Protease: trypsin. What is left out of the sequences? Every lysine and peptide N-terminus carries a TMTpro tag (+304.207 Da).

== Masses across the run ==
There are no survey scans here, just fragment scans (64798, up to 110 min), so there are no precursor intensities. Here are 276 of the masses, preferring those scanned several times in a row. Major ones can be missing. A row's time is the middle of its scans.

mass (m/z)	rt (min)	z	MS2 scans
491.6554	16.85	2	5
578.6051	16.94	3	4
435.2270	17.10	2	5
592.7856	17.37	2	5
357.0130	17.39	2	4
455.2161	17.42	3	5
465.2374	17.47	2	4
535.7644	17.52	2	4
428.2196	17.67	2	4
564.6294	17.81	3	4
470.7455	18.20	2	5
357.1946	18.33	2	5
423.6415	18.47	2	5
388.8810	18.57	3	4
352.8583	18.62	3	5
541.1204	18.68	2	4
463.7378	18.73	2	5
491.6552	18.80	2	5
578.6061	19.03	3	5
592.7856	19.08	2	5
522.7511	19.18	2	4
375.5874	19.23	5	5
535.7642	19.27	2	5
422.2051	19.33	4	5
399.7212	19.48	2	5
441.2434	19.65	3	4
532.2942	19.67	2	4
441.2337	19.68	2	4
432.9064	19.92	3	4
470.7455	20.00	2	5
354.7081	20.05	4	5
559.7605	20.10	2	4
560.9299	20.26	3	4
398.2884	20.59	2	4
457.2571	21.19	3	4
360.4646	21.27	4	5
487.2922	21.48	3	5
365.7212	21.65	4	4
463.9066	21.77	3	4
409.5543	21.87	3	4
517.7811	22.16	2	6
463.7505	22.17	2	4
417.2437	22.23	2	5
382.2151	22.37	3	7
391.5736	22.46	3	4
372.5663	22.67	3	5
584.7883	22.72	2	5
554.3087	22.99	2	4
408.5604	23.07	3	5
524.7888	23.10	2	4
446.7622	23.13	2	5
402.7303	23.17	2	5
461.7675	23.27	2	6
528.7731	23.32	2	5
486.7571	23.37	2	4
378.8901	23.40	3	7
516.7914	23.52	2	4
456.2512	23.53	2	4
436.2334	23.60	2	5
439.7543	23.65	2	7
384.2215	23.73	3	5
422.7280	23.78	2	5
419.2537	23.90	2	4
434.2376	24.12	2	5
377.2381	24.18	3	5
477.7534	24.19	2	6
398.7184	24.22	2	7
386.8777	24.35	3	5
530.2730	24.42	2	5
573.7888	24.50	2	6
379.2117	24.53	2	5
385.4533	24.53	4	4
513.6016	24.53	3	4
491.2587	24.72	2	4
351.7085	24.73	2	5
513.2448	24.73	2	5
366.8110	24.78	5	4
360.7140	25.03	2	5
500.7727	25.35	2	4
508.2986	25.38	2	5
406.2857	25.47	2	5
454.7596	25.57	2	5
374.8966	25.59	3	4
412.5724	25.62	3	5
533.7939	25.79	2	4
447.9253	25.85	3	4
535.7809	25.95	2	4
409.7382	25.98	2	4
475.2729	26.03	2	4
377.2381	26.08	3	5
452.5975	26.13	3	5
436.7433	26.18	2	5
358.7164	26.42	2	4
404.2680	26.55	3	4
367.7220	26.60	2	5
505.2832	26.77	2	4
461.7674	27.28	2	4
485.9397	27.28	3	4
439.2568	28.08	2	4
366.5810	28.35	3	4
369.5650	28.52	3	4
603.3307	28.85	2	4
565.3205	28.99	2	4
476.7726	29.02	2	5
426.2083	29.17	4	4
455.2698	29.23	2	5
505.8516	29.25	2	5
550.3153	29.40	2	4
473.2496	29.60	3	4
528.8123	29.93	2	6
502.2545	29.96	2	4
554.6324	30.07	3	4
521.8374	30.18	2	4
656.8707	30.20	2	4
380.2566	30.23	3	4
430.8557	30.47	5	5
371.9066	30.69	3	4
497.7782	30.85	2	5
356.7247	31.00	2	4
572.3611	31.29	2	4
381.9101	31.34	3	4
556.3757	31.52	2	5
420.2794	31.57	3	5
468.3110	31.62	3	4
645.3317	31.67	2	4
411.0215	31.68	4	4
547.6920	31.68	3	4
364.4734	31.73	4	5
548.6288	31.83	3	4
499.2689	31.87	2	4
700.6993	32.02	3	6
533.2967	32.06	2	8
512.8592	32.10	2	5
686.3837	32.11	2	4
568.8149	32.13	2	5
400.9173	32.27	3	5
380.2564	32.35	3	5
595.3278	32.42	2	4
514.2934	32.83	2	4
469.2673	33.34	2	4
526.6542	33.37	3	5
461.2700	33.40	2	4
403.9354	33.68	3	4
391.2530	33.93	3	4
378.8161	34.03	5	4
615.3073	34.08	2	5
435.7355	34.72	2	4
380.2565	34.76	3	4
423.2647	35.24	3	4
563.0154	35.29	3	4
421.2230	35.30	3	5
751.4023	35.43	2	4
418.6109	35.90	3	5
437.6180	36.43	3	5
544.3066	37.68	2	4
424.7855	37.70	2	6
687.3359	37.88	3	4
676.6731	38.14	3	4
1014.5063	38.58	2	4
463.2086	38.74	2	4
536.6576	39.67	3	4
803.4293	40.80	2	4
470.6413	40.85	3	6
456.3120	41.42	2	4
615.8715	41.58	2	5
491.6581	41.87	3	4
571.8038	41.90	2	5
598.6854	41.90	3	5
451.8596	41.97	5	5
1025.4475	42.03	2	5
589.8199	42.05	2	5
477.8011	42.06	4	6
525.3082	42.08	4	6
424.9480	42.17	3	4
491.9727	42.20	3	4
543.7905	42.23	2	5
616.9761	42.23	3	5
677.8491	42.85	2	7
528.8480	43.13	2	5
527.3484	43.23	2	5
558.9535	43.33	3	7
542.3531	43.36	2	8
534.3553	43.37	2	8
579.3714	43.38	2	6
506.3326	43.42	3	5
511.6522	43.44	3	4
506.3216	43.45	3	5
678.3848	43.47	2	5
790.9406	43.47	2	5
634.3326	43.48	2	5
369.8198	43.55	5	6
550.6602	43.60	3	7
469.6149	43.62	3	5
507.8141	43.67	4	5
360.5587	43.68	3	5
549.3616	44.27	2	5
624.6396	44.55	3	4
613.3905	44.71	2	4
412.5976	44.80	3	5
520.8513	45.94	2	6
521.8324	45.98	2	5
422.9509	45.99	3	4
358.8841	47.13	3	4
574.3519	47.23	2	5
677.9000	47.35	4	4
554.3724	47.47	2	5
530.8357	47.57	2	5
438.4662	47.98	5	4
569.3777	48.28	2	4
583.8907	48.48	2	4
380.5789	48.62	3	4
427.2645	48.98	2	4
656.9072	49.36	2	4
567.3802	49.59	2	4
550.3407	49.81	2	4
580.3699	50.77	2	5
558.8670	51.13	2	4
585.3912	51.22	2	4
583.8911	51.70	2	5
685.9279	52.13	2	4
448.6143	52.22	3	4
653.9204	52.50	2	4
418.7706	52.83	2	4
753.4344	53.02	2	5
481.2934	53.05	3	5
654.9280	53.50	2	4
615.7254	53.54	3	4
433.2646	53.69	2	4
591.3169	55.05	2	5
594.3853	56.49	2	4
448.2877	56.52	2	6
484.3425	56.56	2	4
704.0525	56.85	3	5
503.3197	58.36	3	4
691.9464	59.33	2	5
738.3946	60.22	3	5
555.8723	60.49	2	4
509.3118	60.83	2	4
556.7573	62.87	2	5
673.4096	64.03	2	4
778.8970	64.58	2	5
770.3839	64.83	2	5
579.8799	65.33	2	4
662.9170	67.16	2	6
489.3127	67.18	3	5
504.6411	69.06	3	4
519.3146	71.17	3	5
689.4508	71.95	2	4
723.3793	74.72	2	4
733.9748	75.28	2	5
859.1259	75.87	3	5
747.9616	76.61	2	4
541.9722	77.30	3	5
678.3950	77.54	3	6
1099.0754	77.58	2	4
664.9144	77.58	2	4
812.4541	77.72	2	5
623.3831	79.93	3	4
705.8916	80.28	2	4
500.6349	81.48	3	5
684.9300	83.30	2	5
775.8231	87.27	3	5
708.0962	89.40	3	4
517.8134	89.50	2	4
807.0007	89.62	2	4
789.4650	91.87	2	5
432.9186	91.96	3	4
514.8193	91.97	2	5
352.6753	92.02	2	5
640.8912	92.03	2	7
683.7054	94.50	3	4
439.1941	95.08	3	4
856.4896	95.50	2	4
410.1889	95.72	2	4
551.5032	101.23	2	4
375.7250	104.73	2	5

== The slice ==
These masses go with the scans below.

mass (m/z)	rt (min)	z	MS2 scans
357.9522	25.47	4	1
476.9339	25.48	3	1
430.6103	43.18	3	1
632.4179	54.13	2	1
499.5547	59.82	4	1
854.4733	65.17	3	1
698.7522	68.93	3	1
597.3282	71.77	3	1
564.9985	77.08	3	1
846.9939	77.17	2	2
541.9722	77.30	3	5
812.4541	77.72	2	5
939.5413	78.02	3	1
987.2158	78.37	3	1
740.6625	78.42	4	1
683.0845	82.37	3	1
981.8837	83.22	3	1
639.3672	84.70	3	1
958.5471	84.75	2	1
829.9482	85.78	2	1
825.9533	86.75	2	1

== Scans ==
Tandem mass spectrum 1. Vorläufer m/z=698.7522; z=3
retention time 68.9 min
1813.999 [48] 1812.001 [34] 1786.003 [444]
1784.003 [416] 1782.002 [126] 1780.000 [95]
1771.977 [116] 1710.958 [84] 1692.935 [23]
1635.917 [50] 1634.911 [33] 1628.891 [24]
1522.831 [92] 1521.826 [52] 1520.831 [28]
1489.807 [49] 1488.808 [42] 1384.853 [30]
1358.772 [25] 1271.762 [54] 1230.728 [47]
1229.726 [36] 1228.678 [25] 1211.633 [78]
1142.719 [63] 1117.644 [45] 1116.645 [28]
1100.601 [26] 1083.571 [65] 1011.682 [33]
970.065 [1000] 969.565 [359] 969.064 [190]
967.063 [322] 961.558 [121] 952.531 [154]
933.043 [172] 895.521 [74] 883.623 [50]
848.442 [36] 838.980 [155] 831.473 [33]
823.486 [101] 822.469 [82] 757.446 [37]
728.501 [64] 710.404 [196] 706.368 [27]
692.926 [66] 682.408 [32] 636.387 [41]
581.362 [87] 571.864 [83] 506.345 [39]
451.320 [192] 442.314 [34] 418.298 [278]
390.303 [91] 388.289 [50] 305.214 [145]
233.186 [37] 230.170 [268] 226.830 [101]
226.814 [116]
Fragment ions:
* 451.32 = y(1)
* 883.62 = y(2)
* 442.31 = y(2)(2+)
* 1011.68 = y(3)
* 506.35 = y(3)(2+)
* 1142.72 = y(4)
* 571.86 = y(4)(2+)
* 1271.76 = y(5)
* 636.39 = y(5)(2+)
* 1384.85 = y(6)
* 692.93 = y(6)(2+)
* 757.45 = y(7)(2+)
* 838.98 = y(8)(2+)
* 418.30 = b(1)
* 581.36 = b(2)
* 710.40 = b(3)
* 823.49 = b(4)
* 952.53 = b(5)
* 1083.57 = b(6)
* 1211.63 = b(7)
* 822.47 = b(8)(2+)
* 390.30 = a(1)
* 682.41 = a(3)
* 305.21 = whole tag
Leading candidate: LYELEMQKK
Assignment confidence: secure, 99%

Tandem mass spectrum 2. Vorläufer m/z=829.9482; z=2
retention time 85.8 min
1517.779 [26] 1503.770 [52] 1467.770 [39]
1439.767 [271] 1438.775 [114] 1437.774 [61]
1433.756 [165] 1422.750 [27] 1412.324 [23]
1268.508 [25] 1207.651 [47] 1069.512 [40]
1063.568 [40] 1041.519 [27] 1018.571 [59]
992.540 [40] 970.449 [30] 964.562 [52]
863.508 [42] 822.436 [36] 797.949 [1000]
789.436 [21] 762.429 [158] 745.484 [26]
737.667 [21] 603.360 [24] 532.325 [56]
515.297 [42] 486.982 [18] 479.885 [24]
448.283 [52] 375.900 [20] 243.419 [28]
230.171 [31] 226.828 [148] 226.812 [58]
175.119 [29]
Fragment ions:
* 175.12 = y(1)
* 532.33 = y(4)
* 603.36 = y(5)
* 863.51 = y(7)
* 964.56 = y(8)
* 1207.65 = y(10)
* 515.30 = y(4)-NH3
* 992.54 = b(6)-CH4SO
* 1063.57 = b(7)-CH4SO
* 1467.77 = b(10)-NH3
* 797.95 = p-CH4SO(2+)
Leading candidate: M[Oxidation]NETLFAPLFR
Assignment confidence: probable, 90%

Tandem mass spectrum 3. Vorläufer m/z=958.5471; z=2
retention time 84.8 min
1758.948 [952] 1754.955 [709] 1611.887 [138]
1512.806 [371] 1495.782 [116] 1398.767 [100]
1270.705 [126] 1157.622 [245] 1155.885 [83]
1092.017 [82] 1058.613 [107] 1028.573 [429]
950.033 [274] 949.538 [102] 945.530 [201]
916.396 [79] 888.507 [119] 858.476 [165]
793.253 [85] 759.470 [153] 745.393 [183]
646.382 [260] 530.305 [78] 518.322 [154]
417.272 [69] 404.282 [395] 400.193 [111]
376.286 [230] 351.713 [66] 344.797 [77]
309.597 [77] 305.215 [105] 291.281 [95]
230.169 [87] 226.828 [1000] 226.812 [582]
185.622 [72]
Fragment ions:
* 530.31 = y(4)
* 745.39 = y(6)
* 858.48 = y(7)
* 1028.57 = y(9)
* 1157.62 = y(10)
* 1270.71 = y(11)
* 1398.77 = y(12)
* 1512.81 = y(13)
* 404.28 = b(1)
* 518.32 = b(2)
* 646.38 = b(3)
* 759.47 = b(4)
* 888.51 = b(5)
* 945.53 = b(6)
* 1058.61 = b(7)
* 400.19 = y(3)-NH3
* 1495.78 = y(13)-NH3
* 376.29 = a(1)
* 949.54 = p-H2O(2+)
* 950.03 = p-NH3(2+)
* 305.22 = whole tag
Leading candidate: VNQLEGIISQINQR
Assignment confidence: secure, 99%

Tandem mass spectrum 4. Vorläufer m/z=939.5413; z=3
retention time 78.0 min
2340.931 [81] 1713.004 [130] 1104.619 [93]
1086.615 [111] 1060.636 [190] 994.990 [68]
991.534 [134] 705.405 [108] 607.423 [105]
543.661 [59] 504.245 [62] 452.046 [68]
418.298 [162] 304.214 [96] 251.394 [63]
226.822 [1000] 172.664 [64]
Fragment ions:
* 607.42 = y(2)
* 304.21 = y(2)(2+)
* 1060.64 = y(7)
* 1713.00 = y(13)
* 418.30 = b(1)
* 705.41 = b(4)
* 991.53 = b(7)
* 1104.62 = b(8)
* 1086.62 = b(8)-H2O
Leading candidate: IATDNATIPNLSLQPLGADKR
Assignment confidence: probable, 90%

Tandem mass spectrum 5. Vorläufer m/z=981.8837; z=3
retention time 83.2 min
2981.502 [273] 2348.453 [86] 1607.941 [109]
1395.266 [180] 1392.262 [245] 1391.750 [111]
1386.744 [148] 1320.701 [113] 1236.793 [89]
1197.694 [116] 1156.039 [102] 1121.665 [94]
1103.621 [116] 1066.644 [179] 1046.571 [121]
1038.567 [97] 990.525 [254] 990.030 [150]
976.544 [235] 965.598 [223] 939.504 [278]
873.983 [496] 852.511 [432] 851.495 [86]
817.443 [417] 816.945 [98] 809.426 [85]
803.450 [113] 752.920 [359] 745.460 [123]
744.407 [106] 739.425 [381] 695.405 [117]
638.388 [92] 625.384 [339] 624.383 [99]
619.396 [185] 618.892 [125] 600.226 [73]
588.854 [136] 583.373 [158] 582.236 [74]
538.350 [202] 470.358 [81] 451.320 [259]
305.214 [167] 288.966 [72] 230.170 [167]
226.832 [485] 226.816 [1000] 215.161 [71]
Fragment ions:
* 451.32 = y(1)
* 538.35 = y(2)
* 625.38 = y(3)
* 739.43 = y(4)
* 852.51 = y(5)
* 965.60 = y(6)
* 1066.64 = y(7)
* 1197.69 = y(8)
* 588.85 = b(5)(2+)
* 638.39 = b(6)(2+)
* 695.41 = b(7)(2+)
* 752.92 = b(8)(2+)
* 817.44 = b(9)(2+)
* 873.98 = b(10)(2+)
* 939.50 = b(11)(2+)
* 990.03 = b(12)(2+)
* 1046.57 = b(13)(2+)
* 744.41 = b(8)-NH3(2+)
* 305.21 = whole tag
* 990.53 = b(12)(2+) iso1
Leading candidate: PNNKNVNDELMTLLNSSK
Assignment confidence: secure, 99%

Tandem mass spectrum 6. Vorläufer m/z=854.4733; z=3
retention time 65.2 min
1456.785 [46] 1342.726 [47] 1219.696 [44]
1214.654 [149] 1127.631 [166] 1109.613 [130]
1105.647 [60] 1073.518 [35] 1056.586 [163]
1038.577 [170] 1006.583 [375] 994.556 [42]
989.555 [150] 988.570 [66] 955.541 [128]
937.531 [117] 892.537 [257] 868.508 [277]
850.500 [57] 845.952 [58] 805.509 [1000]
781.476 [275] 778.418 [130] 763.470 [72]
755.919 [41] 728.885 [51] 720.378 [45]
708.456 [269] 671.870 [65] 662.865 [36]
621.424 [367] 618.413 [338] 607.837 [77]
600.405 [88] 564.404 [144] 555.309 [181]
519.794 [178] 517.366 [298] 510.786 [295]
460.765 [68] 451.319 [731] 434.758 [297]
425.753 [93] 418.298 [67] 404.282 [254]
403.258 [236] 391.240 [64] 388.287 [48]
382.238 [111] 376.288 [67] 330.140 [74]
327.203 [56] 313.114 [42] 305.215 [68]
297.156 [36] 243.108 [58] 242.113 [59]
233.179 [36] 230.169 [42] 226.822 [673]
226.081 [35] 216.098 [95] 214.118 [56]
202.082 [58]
Fragment ions:
* 451.32 = y(1)
* 564.40 = y(2)
* 621.42 = y(3)
* 708.46 = y(4)
* 805.51 = y(5)
* 403.26 = y(5)(2+)
* 892.54 = y(6)
* 1006.58 = y(7)
* 1105.65 = y(8)
* 1219.70 = y(9)
* 404.28 = b(1)
* 517.37 = b(2)
* 618.41 = b(3)
* 781.48 = b(4)
* 868.51 = b(5)
* 955.54 = b(6)
* 1056.59 = b(7)
* 1127.63 = b(8)
* 1214.65 = b(9)
* 1342.73 = b(10)
* 988.57 = y(7)-H2O
* 989.56 = y(7)-NH3
* 600.41 = b(3)-H2O
* 763.47 = b(4)-H2O
* 850.50 = b(5)-H2O
* 937.53 = b(6)-H2O
* 1038.58 = b(7)-H2O
* 1109.61 = b(8)-H2O
* 376.29 = a(1)
* 202.08 = internal-NS
* 214.12 = internal-NV
* 216.10 = internal-SQ
* 242.11 = internal-PSG
* 243.11 = internal-QN
* 330.14 = internal-SQN
* 305.22 = whole tag
Leading candidate: VLTYSSTASQNVNSPSGLK
Assignment confidence: secure, 99%

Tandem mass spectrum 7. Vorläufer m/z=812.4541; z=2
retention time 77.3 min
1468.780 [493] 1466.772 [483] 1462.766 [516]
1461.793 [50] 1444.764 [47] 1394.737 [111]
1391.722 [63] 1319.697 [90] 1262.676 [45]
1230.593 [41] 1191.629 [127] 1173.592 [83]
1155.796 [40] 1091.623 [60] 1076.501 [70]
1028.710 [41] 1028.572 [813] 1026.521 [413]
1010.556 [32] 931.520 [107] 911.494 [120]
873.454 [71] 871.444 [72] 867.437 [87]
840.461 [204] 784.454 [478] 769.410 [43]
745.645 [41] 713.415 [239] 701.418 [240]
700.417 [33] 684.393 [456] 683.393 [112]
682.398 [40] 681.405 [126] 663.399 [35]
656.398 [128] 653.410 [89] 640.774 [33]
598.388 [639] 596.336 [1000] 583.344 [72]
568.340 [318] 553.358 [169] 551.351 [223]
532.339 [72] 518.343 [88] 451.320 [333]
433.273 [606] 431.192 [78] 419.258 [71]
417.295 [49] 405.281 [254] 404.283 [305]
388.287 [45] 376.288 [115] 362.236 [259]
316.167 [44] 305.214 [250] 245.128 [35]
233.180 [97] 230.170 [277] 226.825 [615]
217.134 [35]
Fragment ions:
* 451.32 = y(1)
* 598.39 = y(2)
* 713.42 = y(3)
* 784.45 = y(4)
* 931.52 = y(5)
* 1028.57 = y(6)
* 1191.63 = y(7)
* 1262.68 = y(8)
* 362.24 = b(1)
* 433.27 = b(2)
* 596.34 = b(3)
* 840.46 = b(5)
* 911.49 = b(6)
* 1026.52 = b(7)
* 1173.59 = b(8)
* 1010.56 = y(6)-H2O
* 405.28 = a(2)
* 568.34 = a(3)
* 217.13 = internal-PF-CO
* 245.13 = internal-PF
* 316.17 = internal-PFA
* 431.19 = internal-PFAD
* 305.21 = whole tag
Leading candidate: GAYPFADFK
Assignment confidence: secure, 99%

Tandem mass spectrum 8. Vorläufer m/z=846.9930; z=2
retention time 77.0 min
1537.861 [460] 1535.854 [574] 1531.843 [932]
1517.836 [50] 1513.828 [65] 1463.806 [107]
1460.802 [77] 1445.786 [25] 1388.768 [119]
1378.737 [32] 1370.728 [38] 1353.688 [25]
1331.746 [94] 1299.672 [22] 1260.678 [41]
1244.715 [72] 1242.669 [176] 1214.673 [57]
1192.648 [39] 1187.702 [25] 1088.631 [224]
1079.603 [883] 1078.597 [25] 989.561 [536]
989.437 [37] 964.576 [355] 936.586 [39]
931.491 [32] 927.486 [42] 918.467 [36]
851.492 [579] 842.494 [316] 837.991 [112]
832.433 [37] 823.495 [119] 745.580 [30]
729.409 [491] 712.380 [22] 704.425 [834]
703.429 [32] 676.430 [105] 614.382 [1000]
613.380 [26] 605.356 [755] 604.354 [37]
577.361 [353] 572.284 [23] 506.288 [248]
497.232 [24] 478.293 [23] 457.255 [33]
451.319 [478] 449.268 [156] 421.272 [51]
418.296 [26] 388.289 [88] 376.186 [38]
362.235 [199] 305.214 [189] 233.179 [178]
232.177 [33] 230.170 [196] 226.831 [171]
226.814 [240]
Fragment ions:
* 451.32 = y(1)
* 614.38 = y(2)
* 729.41 = y(3)
* 842.49 = y(4)
* 989.56 = y(5)
* 1088.63 = y(6)
* 1187.70 = y(7)
* 1244.72 = y(8)
* 1331.75 = y(9)
* 362.24 = b(1)
* 449.27 = b(2)
* 506.29 = b(3)
* 605.36 = b(4)
* 704.43 = b(5)
* 851.49 = b(6)
* 964.58 = b(7)
* 1079.60 = b(8)
* 1242.67 = b(9)
* 712.38 = y(3)-NH3
* 421.27 = a(2)
* 478.29 = a(3)
* 577.36 = a(4)
* 676.43 = a(5)
* 823.50 = a(6)
* 936.59 = a(7)
* 1214.67 = a(9)
* 837.99 = p-H2O(2+)
* 376.19 = internal-FLD
* 305.21 = whole tag
Leading candidate: GSGVVFLDYK
Assignment confidence: secure, 99%

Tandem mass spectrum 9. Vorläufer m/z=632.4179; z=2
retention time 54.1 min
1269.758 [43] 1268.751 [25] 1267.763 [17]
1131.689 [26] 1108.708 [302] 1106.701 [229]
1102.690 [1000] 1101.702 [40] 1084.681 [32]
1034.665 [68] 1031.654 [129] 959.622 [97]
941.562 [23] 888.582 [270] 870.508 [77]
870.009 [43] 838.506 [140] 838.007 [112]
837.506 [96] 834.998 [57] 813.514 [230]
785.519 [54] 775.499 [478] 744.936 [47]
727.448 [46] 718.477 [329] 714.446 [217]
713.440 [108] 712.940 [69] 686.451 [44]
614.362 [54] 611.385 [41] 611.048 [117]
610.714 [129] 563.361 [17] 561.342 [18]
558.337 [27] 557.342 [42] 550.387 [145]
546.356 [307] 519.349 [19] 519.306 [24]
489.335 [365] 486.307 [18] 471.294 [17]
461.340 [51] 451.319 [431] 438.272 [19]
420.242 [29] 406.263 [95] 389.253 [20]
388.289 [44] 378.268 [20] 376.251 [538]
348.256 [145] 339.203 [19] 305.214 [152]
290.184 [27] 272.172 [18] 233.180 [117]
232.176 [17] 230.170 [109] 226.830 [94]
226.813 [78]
Fragment ions:
* 451.32 = y(1)
* 550.39 = y(2)
* 718.48 = y(4)
* 775.50 = y(5)
* 888.58 = y(6)
* 376.25 = b(1)
* 489.34 = b(2)
* 546.36 = b(3)
* 714.45 = b(5)
* 813.51 = b(6)
* 348.26 = a(1)
* 461.34 = a(2)
* 686.45 = a(5)
* 785.52 = a(6)
* 339.20 = internal-LGPA
* 305.21 = whole tag
Leading candidate: ALGPAVK
Assignment confidence: favoured, 65%

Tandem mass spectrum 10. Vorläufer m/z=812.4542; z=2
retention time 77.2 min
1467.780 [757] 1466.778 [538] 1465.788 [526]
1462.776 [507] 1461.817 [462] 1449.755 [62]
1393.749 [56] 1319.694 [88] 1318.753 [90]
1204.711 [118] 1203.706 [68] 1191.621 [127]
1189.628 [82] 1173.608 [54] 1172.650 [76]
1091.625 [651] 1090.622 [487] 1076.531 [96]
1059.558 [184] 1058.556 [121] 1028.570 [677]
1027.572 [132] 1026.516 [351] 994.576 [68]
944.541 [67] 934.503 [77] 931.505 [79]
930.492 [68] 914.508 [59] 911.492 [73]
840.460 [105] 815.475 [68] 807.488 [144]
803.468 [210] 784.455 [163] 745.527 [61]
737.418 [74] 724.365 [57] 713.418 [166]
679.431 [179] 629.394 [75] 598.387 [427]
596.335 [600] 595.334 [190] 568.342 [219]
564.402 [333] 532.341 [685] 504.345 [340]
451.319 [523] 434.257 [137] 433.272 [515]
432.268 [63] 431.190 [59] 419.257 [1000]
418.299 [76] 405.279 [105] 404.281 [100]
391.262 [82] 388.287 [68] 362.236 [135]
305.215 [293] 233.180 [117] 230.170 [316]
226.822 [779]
The same precursor as scan 7 and at about the same time. Shared peaks include that scan's b(7), y(1), y(2), y(3), y(4), y(5), y(6) and y(7).
Fragment ions:
* 451.32 = y(1)
* 598.39 = y(2)
* 713.42 = y(3)
* 784.46 = y(4)
* 931.51 = y(5)
* 1028.57 = y(6)
* 1191.62 = y(7)
* 362.24 = b(1)
* 433.27 = b(2)
* 596.34 = b(3)
* 840.46 = b(5)
* 911.49 = b(6)
* 1026.52 = b(7)
* 405.28 = a(2)
* 568.34 = a(3)
* 431.19 = internal-PFAD
* 305.22 = whole tag
Leading candidate: GAYPFADFK
Assignment confidence: secure, 99%
Probable co-eluting peptide: NLPWQDLK/2 at m/z 811.48, with b(2) 532.34, y(2) 564.40, b(3) 629.39, y(3) 679.43, y(4) 807.49, b(4) 815.48, b(6) 1058.56, y(6) 1090.62, y(7) 1203.71

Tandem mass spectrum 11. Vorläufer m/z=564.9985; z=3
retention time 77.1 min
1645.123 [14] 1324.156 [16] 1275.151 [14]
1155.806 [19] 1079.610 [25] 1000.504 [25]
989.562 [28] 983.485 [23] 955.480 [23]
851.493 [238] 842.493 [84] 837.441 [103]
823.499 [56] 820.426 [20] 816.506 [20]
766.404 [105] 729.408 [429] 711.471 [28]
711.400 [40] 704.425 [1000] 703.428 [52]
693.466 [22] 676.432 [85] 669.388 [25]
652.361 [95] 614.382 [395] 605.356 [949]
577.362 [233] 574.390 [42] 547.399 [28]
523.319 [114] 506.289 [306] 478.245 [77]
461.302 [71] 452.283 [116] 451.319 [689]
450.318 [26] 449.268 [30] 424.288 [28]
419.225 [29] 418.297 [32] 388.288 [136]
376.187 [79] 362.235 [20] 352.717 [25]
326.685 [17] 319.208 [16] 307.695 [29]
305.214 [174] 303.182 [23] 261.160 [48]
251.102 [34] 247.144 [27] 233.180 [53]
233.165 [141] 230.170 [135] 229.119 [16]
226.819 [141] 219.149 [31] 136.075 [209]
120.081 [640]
The same neutral mass as scan 8, in a different charge state and at about the same time. The peaks in common include that scan's b(5), b(6), b(8), y(1), y(2), y(3), y(4) and y(5).
Fragment ions:
* 451.32 = y(1)
* 614.38 = y(2)
* 307.70 = y(2)(2+)
* 729.41 = y(3)
* 842.49 = y(4)
* 989.56 = y(5)
* 362.24 = b(1)
* 449.27 = b(2)
* 506.29 = b(3)
* 605.36 = b(4)
* 704.43 = b(5)
* 851.49 = b(6)
* 1079.61 = b(8)
* 711.40 = y(3)-H2O
* 577.36 = a(4)
* 676.43 = a(5)
* 823.50 = a(6)
* 219.15 = internal-VF-CO
* 229.12 = internal-LD
* 233.17 = internal-FL-CO
* 247.14 = internal-VF
* 261.16 = internal-FL
* 376.19 = internal-FLD
* 120.08 = immonium F
* 136.08 = immonium Y
* 305.21 = whole tag
Leading candidate: GSGVVFLDYK
Assignment confidence: secure, 99%

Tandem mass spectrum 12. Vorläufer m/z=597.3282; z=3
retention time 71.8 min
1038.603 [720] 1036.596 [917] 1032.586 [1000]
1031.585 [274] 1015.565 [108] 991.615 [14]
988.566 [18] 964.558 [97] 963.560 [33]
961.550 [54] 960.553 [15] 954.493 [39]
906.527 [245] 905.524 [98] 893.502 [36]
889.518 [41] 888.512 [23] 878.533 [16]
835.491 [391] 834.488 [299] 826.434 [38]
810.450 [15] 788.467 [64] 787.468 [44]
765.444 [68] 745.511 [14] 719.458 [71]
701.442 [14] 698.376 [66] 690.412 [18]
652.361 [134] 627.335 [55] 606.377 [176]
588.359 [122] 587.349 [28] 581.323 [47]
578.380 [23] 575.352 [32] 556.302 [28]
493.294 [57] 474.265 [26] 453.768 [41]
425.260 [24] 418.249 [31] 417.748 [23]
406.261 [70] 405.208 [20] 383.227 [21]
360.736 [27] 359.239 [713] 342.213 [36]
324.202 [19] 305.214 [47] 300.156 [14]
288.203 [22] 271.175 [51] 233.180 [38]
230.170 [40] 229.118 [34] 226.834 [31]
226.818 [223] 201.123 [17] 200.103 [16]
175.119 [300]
Fragment ions:
* 175.12 = y(1)
* 425.26 = y(3)
* 556.30 = y(4)
* 627.34 = y(5)
* 698.38 = y(6)
* 826.43 = y(7)
* 954.49 = y(9)
* 581.32 = b(2)
* 652.36 = b(3)
* 765.44 = b(4)
* 893.50 = b(6)
* 405.21 = y(7)-NH3(2+)
* 305.21 = whole tag
Leading candidate: FEALAGAQAAMIHR
Assignment confidence: probable, 90%
Probable co-eluting peptide: TSLLDAIR/2 at m/z 596.86, with y(2) 288.20, y(3) 359.24, y(4) 474.27, b(2) 493.29, y(5) 587.35, b(3) 606.38, b(4) 719.46, y(7) 787.47, b(5) 834.49, b(6) 905.52

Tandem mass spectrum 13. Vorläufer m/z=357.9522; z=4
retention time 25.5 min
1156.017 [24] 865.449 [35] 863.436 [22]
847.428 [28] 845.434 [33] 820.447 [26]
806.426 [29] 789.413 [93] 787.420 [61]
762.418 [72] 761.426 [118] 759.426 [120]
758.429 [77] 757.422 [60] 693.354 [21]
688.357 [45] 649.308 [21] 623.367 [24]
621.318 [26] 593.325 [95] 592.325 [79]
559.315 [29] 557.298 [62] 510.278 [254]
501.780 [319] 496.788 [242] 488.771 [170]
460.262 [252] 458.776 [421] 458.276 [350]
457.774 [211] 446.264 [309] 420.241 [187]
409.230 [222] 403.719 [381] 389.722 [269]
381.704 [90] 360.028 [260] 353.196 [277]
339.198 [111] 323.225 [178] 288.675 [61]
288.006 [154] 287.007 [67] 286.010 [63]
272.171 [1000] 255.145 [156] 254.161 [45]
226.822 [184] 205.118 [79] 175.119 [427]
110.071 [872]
Fragment ions:
* 175.12 = y(1)
* 272.17 = y(2)
* 409.23 = y(3)
* 205.12 = y(3)(2+)
* 510.28 = y(4)
* 623.37 = y(5)
* 288.68 = b(2)(2+)
* 353.20 = b(3)(2+)
* 806.43 = b(4)
* 403.72 = b(4)(2+)
* 460.26 = b(5)(2+)
* 254.16 = y(2)-H2O
* 255.15 = y(2)-NH3
* 559.32 = b(2)-NH3
* 688.36 = b(3)-NH3
* 501.78 = b(6)-H2O(2+)
* 110.07 = immonium H
Leading candidate: RDETLTHPR
Assignment confidence: secure, 98%

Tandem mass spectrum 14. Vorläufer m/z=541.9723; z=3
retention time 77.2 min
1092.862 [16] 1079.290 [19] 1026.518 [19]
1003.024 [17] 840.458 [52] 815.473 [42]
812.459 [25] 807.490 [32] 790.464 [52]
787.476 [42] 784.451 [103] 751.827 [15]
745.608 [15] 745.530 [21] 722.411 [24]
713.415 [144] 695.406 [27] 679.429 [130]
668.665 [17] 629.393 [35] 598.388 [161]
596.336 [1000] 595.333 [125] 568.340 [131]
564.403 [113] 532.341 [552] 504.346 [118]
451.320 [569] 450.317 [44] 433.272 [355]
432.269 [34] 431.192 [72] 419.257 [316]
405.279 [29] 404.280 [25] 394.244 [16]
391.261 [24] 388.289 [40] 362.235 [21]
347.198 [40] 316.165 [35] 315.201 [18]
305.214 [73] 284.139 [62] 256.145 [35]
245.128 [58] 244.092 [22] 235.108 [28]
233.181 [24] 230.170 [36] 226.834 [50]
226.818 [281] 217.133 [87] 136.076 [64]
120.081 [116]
The same neutral mass as scan 10, at another charge and at about the same time. The peaks in common include that scan's b(2), b(3), b(5), b(7), y(1), y(2), y(3) and y(4).
Fragment ions:
* 451.32 = y(1)
* 598.39 = y(2)
* 713.42 = y(3)
* 784.45 = y(4)
* 362.24 = b(1)
* 433.27 = b(2)
* 596.34 = b(3)
* 840.46 = b(5)
* 1026.52 = b(7)
* 695.41 = y(3)-H2O
* 405.28 = a(2)
* 568.34 = a(3)
* 812.46 = p(2+)
* 217.13 = internal-PF-CO
* 235.11 = internal-AY
* 245.13 = internal-PF
* 316.17 = internal-PFA
* 431.19 = internal-PFAD
* 120.08 = immonium F
* 136.08 = immonium Y
* 305.21 = whole tag
Leading candidate: GAYPFADFK
Assignment confidence: secure, 99%

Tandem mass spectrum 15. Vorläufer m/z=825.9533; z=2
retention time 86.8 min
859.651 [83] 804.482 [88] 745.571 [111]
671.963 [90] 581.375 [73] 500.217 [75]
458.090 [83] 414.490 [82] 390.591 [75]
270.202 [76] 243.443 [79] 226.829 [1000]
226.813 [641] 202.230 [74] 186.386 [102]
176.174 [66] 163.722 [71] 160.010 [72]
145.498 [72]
Fragment ions: none
Leading candidate: none found

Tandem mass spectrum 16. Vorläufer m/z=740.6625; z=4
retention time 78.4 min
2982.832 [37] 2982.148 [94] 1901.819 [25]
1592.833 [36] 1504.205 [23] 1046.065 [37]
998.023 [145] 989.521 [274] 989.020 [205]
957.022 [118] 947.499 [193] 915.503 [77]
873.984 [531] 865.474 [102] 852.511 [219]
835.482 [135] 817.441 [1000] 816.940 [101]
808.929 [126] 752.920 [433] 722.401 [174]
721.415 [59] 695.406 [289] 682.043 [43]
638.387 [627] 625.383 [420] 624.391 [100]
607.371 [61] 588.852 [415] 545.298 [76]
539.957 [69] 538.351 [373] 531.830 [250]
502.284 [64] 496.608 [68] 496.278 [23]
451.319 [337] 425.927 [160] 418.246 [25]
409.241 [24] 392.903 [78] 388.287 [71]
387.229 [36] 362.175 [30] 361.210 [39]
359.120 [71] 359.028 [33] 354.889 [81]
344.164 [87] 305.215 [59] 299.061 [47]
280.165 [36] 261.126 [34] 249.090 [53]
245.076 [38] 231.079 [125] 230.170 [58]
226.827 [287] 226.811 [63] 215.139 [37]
Compared with scan 5, this peptide measures about 15.99 Da heavier. The peaks in common include that scan's b(7)(2+), b(8)(2+), b(9)(2+), b(10)(2+), y(1), y(2), y(3) and y(5). Shifted by that mass, divided by the ion's charge: scan 5's b(11)(2+) to 947.50, b(12)(2+) to 998.02.
Fragment ions:
* 451.32 = y(1)
* 538.35 = y(2)
* 625.38 = y(3)
* 852.51 = y(5)
* 531.83 = b(4)(2+)
* 588.85 = b(5)(2+)
* 638.39 = b(6)(2+)
* 695.41 = b(7)(2+)
* 752.92 = b(8)(2+)
* 817.44 = b(9)(2+)
* 873.98 = b(10)(2+)
* 947.50 = b(11)(2+)
* 998.02 = b(12)(2+)
* 607.37 = y(3)-H2O
* 721.42 = y(4)-H2O
* 722.40 = y(4)-NH3
* 361.21 = y(4)-H2O(2+)
* 835.48 = y(5)-NH3
* 418.25 = y(5)-NH3(2+)
* 808.93 = b(9)-NH3(2+)
* 865.47 = b(10)-NH3(2+)
* 989.02 = b(12)-H2O(2+)
* 215.14 = internal-TL
* 231.08 = internal-M[Oxidation]T-H2O
* 245.08 = internal-DE
* 249.09 = internal-M[Oxidation]T
* 261.13 = internal-LM[Oxidation]
* 344.16 = internal-LM[Oxidation]T-H2O
* 359.12 = internal-NDE
* 362.18 = internal-LM[Oxidation]T
* 305.22 = whole tag
* 989.52 = b(12)-H2O(2+) iso1
Leading candidate: PNNKNVNDELM[Oxidation]TLLNSSK
Assignment confidence: secure, 99%

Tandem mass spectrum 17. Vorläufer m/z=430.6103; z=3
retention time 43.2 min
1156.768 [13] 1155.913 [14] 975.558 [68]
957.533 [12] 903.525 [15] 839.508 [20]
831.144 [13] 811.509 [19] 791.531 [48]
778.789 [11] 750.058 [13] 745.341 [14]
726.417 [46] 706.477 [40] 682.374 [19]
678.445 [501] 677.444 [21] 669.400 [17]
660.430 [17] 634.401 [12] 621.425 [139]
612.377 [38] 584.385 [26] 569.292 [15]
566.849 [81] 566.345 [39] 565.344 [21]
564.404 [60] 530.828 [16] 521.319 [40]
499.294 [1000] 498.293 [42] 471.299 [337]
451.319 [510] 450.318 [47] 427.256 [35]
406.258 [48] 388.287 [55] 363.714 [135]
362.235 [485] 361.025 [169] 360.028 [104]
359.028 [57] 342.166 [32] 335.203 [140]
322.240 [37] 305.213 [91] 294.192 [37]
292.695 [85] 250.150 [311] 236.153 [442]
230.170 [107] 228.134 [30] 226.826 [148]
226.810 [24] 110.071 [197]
Fragment ions:
* 451.32 = y(1)
* 564.40 = y(2)
* 621.43 = y(3)
* 678.45 = y(4)
* 791.53 = y(5)
* 362.24 = b(1)
* 499.29 = b(2)
* 250.15 = b(2)(2+)
* 612.38 = b(3)
* 669.40 = b(4)
* 335.20 = b(4)(2+)
* 726.42 = b(5)
* 363.71 = b(5)(2+)
* 839.51 = b(6)
* 471.30 = a(2)
* 584.39 = a(3)
* 811.51 = a(6)
* 228.13 = internal-IGG
* 110.07 = immonium H
* 305.21 = whole tag
Leading candidate: GHIGGIK
Assignment confidence: secure, 99%

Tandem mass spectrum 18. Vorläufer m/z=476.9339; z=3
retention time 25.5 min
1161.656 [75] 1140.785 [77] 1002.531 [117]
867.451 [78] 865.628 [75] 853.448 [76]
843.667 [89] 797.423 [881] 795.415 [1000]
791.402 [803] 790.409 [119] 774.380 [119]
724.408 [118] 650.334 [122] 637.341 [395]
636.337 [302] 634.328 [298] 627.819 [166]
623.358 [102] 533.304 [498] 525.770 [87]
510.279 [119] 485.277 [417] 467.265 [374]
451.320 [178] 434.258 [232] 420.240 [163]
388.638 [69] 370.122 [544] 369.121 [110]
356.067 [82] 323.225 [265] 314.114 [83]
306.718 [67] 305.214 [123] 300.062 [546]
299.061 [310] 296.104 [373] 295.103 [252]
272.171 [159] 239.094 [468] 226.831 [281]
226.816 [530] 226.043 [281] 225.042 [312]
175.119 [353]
Same neutral mass as scan 13, at another charge and at about the same time. The peaks in common include that scan's y(1), y(2), y(4) and y(5).
Fragment ions:
* 175.12 = y(1)
* 272.17 = y(2)
* 510.28 = y(4)
* 623.36 = y(5)
* 724.41 = y(6)
* 853.45 = y(7)
* 305.21 = whole tag
Leading candidate: RDETLTHPR
Assignment confidence: probable, 90%

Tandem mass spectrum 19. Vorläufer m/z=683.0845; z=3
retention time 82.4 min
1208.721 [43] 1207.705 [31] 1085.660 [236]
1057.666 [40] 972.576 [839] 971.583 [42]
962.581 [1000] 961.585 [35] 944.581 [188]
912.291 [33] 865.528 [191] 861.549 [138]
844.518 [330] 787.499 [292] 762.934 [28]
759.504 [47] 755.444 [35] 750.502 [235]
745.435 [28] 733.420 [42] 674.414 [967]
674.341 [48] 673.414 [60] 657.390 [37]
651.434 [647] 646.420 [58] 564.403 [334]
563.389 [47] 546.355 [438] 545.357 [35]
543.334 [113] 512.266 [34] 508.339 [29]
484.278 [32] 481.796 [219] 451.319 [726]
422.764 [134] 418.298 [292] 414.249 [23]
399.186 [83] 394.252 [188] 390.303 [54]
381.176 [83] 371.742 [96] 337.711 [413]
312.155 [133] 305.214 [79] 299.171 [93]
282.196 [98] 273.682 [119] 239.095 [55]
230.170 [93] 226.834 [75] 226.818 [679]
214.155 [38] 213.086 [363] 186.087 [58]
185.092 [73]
Fragment ions:
* 451.32 = y(1)
* 564.40 = y(2)
* 651.43 = y(3)
* 750.50 = y(4)
* 865.53 = y(5)
* 962.58 = y(6)
* 481.80 = y(6)(2+)
* 418.30 = b(1)
* 546.36 = b(2)
* 674.41 = b(3)
* 787.50 = b(4)
* 844.52 = b(5)
* 972.58 = b(6)
* 1085.66 = b(7)
* 657.39 = b(3)-NH3
* 390.30 = a(1)
* 646.42 = a(3)
* 759.50 = a(4)
* 944.58 = a(6)
* 1057.67 = a(7)
* 185.09 = internal-PD-CO
* 186.09 = internal-GQ
* 213.09 = internal-PD
* 299.17 = internal-QLG
* 312.16 = internal-PDV
* 399.19 = internal-PDVS
* 512.27 = internal-PDVSL
* 305.21 = whole tag
Leading candidate: LQQLGQIPDVSLK
Assignment confidence: secure, 99%

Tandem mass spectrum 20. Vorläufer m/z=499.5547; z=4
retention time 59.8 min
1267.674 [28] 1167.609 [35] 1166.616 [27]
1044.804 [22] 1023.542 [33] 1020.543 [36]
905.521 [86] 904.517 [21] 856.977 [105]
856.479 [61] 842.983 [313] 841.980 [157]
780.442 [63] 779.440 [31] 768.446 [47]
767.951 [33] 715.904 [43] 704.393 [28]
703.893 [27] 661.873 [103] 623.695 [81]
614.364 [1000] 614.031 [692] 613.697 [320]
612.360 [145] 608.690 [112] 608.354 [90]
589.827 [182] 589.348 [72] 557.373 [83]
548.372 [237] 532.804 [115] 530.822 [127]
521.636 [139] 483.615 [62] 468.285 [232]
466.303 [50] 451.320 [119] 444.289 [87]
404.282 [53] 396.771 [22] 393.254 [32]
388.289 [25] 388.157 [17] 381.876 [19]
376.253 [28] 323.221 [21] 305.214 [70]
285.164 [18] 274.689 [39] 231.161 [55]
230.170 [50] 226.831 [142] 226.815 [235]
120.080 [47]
Fragment ions:
* 451.32 = y(1)
* 548.37 = y(2)
* 274.69 = y(2)(2+)
* 466.30 = y(5)(2+)
* 530.82 = y(6)(2+)
* 661.87 = y(8)(2+)
* 767.95 = y(10)(2+)
* 231.16 = b(1)(2+)
* 468.29 = b(5)(2+)
* 532.80 = b(6)(2+)
* 589.83 = b(7)(2+)
* 557.37 = b(2)-NH3
* 715.90 = b(9)-NH3(2+)
* 120.08 = immonium F
* 305.21 = whole tag
* 768.45 = y(10)(2+) iso1
Leading candidate: RLVFDENLRPK
Assignment confidence: secure, 99%

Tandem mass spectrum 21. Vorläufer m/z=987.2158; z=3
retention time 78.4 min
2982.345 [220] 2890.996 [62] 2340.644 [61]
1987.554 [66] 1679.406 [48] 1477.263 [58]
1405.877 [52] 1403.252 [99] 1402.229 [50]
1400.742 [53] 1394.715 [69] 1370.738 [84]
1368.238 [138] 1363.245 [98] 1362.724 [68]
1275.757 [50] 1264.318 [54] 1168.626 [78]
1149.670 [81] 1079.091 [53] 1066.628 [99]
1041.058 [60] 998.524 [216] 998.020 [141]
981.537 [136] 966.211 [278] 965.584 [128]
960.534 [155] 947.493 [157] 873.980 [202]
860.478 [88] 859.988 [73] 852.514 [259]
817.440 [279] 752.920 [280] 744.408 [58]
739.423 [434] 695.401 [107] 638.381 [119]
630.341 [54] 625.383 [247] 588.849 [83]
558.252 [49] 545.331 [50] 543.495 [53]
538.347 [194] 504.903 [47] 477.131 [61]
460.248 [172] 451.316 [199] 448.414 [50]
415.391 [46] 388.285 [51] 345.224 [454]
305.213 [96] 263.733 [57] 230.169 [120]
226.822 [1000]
Same neutral mass as scan 16, in a different charge state and at about the same time. Shared peaks include that scan's b(9)(2+), b(10)(2+), b(11)(2+), b(12)(2+), y(1), y(2), y(3) and y(5).
Fragment ions:
* 451.32 = y(1)
* 538.35 = y(2)
* 625.38 = y(3)
* 739.42 = y(4)
* 852.51 = y(5)
* 965.58 = y(6)
* 1066.63 = y(7)
* 630.34 = b(3)
* 588.85 = b(5)(2+)
* 1275.76 = b(6)
* 638.38 = b(6)(2+)
* 695.40 = b(7)(2+)
* 752.92 = b(8)(2+)
* 817.44 = b(9)(2+)
* 873.98 = b(10)(2+)
* 947.49 = b(11)(2+)
* 998.02 = b(12)(2+)
* 1149.67 = y(8)-CH4SO
* 744.41 = b(8)-NH3(2+)
* 981.54 = p-NH3(3+)
* 305.21 = whole tag
* 998.52 = b(12)(2+) iso1
Leading candidate: PNNKNVNDELM[Oxidation]TLLNSSK
Assignment confidence: secure, 99%

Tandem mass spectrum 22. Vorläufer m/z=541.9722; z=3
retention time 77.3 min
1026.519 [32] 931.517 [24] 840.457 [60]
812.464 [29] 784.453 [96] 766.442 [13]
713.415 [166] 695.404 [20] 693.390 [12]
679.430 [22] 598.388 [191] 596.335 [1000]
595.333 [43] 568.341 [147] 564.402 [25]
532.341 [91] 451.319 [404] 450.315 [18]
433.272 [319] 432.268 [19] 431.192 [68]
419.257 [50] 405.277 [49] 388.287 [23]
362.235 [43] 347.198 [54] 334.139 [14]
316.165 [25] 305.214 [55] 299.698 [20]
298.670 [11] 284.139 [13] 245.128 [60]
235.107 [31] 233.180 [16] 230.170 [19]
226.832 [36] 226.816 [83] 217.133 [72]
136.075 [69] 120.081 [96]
Same precursor as scan 14 and at about the same time. The peaks in common include that scan's b(2), b(3), b(5), b(7), y(1), y(2), y(3) and y(4).
Fragment ions:
* 451.32 = y(1)
* 598.39 = y(2)
* 299.70 = y(2)(2+)
* 713.42 = y(3)
* 784.45 = y(4)
* 931.52 = y(5)
* 362.24 = b(1)
* 433.27 = b(2)
* 596.34 = b(3)
* 693.39 = b(4)
* 840.46 = b(5)
* 1026.52 = b(7)
* 695.40 = y(3)-H2O
* 766.44 = y(4)-H2O
* 405.28 = a(2)
* 568.34 = a(3)
* 812.46 = a(5)
* 217.13 = internal-PF-CO
* 235.11 = internal-AY
* 245.13 = internal-PF
* 316.17 = internal-PFA
* 334.14 = internal-FAD
* 431.19 = internal-PFAD
* 120.08 = immonium F
* 136.08 = immonium Y
* 305.21 = whole tag
Leading candidate: GAYPFADFK
Assignment confidence: secure, 99%

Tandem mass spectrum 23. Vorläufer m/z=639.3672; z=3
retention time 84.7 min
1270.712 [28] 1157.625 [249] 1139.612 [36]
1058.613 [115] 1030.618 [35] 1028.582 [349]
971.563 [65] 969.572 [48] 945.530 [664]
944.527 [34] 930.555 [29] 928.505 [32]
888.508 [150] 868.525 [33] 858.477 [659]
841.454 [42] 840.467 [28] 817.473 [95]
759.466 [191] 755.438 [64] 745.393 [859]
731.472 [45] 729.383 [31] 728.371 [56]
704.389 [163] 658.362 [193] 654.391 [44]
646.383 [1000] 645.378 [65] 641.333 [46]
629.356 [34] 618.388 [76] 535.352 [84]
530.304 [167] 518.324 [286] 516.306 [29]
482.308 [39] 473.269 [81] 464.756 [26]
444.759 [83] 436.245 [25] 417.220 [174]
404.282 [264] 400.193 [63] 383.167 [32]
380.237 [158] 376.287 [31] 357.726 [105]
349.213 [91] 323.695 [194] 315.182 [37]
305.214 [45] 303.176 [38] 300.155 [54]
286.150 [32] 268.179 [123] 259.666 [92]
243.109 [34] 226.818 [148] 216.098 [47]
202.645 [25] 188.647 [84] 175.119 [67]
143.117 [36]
Same neutral mass as scan 3, in a different charge state and at about the same time. The peaks in common include scan 3's b(6), b(7), y(4), y(6), y(7), y(9), y(10) and y(11).
Fragment ions:
* 175.12 = y(1)
* 303.18 = y(2)
* 417.22 = y(3)
* 530.30 = y(4)
* 658.36 = y(5)
* 745.39 = y(6)
* 858.48 = y(7)
* 971.56 = y(8)
* 1028.58 = y(9)
* 1157.63 = y(10)
* 1270.71 = y(11)
* 404.28 = b(1)
* 518.32 = b(2)
* 646.38 = b(3)
* 759.47 = b(4)
* 888.51 = b(5)
* 945.53 = b(6)
* 1058.61 = b(7)
* 286.15 = y(2)-NH3
* 400.19 = y(3)-NH3
* 641.33 = y(5)-NH3
* 728.37 = y(6)-NH3
* 840.47 = y(7)-H2O
* 841.45 = y(7)-NH3
* 1139.61 = y(10)-H2O
* 629.36 = b(3)-NH3
* 928.51 = b(6)-NH3
* 376.29 = a(1)
* 618.39 = a(3)
* 731.47 = a(4)
* 1030.62 = a(7)
* 216.10 = internal-SQ
* 243.11 = internal-NQ
* 300.16 = internal-LEG
* 305.21 = whole tag
Leading candidate: VNQLEGIISQINQR
Assignment confidence: secure, 99%

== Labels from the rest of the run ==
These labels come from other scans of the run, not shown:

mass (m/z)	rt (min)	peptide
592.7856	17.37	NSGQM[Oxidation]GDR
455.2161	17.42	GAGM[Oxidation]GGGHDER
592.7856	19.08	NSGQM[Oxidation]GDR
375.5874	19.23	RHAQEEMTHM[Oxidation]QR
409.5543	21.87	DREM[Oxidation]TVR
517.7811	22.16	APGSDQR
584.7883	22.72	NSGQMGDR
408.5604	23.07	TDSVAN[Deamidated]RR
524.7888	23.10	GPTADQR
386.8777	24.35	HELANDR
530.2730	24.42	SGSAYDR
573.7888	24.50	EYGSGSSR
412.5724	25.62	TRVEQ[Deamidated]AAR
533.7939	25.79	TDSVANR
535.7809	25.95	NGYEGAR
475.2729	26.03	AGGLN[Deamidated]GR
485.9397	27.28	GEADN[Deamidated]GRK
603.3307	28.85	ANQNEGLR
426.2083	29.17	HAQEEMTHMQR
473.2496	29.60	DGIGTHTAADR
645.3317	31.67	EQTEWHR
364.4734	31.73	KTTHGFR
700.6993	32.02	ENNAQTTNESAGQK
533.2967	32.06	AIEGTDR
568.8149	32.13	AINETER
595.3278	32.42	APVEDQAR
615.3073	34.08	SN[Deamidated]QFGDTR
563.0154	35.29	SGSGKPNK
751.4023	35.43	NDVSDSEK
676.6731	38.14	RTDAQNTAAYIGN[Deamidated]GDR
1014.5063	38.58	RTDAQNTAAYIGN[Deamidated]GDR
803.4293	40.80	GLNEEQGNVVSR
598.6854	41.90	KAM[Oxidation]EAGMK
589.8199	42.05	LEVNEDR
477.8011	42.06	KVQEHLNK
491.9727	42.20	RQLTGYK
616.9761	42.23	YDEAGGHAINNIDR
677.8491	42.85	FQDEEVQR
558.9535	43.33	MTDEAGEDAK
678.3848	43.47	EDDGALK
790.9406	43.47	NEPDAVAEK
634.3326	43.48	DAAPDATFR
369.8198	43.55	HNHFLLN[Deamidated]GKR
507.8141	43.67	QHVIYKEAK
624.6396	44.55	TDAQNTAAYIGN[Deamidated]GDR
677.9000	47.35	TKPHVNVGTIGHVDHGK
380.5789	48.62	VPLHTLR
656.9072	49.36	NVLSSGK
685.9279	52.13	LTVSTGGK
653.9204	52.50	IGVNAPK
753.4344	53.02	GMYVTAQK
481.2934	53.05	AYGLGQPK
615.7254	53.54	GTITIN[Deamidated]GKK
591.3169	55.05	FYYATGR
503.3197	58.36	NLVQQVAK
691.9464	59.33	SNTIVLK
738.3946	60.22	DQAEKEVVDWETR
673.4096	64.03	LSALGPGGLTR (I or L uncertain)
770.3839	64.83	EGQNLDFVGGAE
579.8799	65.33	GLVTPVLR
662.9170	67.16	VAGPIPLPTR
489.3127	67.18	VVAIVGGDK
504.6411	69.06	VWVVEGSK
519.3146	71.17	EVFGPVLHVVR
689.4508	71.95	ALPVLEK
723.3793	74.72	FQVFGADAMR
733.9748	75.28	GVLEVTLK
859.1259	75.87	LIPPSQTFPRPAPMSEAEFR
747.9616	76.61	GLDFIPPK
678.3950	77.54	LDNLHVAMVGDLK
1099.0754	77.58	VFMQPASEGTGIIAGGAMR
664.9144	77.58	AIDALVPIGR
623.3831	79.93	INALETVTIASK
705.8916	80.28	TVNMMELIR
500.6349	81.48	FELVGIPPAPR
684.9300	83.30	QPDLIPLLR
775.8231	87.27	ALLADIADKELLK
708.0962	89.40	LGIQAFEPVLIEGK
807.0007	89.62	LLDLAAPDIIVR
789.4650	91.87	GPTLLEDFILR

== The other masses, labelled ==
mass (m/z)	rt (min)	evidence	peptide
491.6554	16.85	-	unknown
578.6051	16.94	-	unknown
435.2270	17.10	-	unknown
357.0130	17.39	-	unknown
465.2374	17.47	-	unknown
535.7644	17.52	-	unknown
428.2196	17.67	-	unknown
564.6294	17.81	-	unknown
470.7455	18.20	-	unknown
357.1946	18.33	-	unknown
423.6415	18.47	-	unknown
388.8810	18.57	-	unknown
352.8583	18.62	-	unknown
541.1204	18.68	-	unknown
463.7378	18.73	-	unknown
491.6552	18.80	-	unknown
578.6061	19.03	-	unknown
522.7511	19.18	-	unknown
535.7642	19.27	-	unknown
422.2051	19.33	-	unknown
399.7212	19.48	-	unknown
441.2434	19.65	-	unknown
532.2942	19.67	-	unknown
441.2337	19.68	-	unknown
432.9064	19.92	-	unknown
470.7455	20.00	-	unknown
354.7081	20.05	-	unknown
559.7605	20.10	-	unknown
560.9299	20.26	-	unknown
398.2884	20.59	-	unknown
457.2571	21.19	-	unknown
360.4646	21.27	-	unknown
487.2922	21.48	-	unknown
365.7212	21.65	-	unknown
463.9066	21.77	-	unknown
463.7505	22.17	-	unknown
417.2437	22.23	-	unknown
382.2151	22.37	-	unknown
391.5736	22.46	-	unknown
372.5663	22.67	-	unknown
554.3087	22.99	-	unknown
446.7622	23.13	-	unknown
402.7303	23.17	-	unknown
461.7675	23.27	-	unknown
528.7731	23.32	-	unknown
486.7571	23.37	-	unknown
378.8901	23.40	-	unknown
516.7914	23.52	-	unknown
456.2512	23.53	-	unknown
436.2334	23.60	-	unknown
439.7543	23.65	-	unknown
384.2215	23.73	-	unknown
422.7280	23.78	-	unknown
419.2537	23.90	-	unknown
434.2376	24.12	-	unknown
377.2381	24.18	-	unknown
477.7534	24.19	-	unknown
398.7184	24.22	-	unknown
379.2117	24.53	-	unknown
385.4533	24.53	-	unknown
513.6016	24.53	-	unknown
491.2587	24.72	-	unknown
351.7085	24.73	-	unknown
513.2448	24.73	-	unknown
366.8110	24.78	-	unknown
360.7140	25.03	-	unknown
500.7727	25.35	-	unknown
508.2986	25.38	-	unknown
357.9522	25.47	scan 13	RDETLTHPR
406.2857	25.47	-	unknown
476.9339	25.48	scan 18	RDETLTHPR
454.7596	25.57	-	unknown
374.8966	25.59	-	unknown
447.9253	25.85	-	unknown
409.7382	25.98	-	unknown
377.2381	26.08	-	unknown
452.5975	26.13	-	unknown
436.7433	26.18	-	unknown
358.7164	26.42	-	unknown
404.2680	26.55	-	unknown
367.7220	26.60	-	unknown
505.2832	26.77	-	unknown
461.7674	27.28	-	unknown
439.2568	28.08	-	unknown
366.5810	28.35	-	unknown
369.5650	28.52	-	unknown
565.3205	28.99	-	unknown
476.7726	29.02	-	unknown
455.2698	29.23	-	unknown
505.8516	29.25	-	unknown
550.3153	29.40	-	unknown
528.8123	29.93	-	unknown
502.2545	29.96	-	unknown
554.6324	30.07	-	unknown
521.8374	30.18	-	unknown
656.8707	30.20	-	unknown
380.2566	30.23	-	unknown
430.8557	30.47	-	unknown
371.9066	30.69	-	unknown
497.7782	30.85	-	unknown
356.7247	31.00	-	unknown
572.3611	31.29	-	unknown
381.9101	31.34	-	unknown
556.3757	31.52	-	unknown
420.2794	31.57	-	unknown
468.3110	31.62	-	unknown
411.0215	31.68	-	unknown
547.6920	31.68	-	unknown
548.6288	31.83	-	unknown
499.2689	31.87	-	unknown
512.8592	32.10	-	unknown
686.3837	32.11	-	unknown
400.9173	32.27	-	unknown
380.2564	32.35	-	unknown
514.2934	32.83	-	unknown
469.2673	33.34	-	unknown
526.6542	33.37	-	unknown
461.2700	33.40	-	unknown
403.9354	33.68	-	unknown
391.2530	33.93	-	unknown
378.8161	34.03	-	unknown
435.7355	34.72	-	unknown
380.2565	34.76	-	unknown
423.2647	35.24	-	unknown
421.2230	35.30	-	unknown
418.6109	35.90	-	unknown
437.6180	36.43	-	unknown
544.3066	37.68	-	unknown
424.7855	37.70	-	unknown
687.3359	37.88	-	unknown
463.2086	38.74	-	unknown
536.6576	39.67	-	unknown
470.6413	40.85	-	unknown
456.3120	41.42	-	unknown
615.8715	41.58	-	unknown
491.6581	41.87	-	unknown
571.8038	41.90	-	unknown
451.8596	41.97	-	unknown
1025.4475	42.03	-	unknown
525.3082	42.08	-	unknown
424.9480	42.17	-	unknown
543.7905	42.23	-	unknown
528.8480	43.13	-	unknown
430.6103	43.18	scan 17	GHIGGIK
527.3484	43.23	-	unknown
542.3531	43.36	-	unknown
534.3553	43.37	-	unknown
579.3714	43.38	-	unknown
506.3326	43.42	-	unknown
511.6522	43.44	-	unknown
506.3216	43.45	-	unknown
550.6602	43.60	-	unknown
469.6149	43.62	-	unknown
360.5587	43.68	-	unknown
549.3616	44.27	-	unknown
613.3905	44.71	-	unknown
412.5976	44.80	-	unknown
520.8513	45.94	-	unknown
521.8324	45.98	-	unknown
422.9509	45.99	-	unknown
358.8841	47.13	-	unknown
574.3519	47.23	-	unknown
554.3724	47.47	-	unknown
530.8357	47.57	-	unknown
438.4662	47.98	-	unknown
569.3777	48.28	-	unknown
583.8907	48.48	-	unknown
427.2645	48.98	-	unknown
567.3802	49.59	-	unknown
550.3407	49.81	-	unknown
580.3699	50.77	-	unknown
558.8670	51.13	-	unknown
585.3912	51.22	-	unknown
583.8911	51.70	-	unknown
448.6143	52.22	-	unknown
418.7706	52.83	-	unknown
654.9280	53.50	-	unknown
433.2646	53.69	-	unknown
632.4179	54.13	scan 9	ALGPAVK (uncertain)
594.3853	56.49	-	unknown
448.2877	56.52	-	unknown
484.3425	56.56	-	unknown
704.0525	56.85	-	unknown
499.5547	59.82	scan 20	RLVFDENLRPK
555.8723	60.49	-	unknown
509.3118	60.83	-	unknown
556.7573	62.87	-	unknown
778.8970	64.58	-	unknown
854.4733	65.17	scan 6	VLTYSSTASQNVNSPSGLK
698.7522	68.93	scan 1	LYELEMQKK
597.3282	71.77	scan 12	FEALAGAQAAMIHR
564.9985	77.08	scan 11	GSGVVFLDYK
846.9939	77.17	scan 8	GSGVVFLDYK
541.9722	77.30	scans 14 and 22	GAYPFADFK
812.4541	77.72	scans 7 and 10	GAYPFADFK
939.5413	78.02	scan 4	IATDNATIPNLSLQPLGADKR
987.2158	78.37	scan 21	PNNKNVNDELM[Oxidation]TLLNSSK
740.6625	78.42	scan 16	PNNKNVNDELM[Oxidation]TLLNSSK
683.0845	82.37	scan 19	LQQLGQIPDVSLK
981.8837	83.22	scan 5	PNNKNVNDELMTLLNSSK
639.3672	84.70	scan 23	VNQLEGIISQINQR
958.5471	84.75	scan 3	VNQLEGIISQINQR
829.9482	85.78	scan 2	M[Oxidation]NETLFAPLFR
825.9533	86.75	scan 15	unknown
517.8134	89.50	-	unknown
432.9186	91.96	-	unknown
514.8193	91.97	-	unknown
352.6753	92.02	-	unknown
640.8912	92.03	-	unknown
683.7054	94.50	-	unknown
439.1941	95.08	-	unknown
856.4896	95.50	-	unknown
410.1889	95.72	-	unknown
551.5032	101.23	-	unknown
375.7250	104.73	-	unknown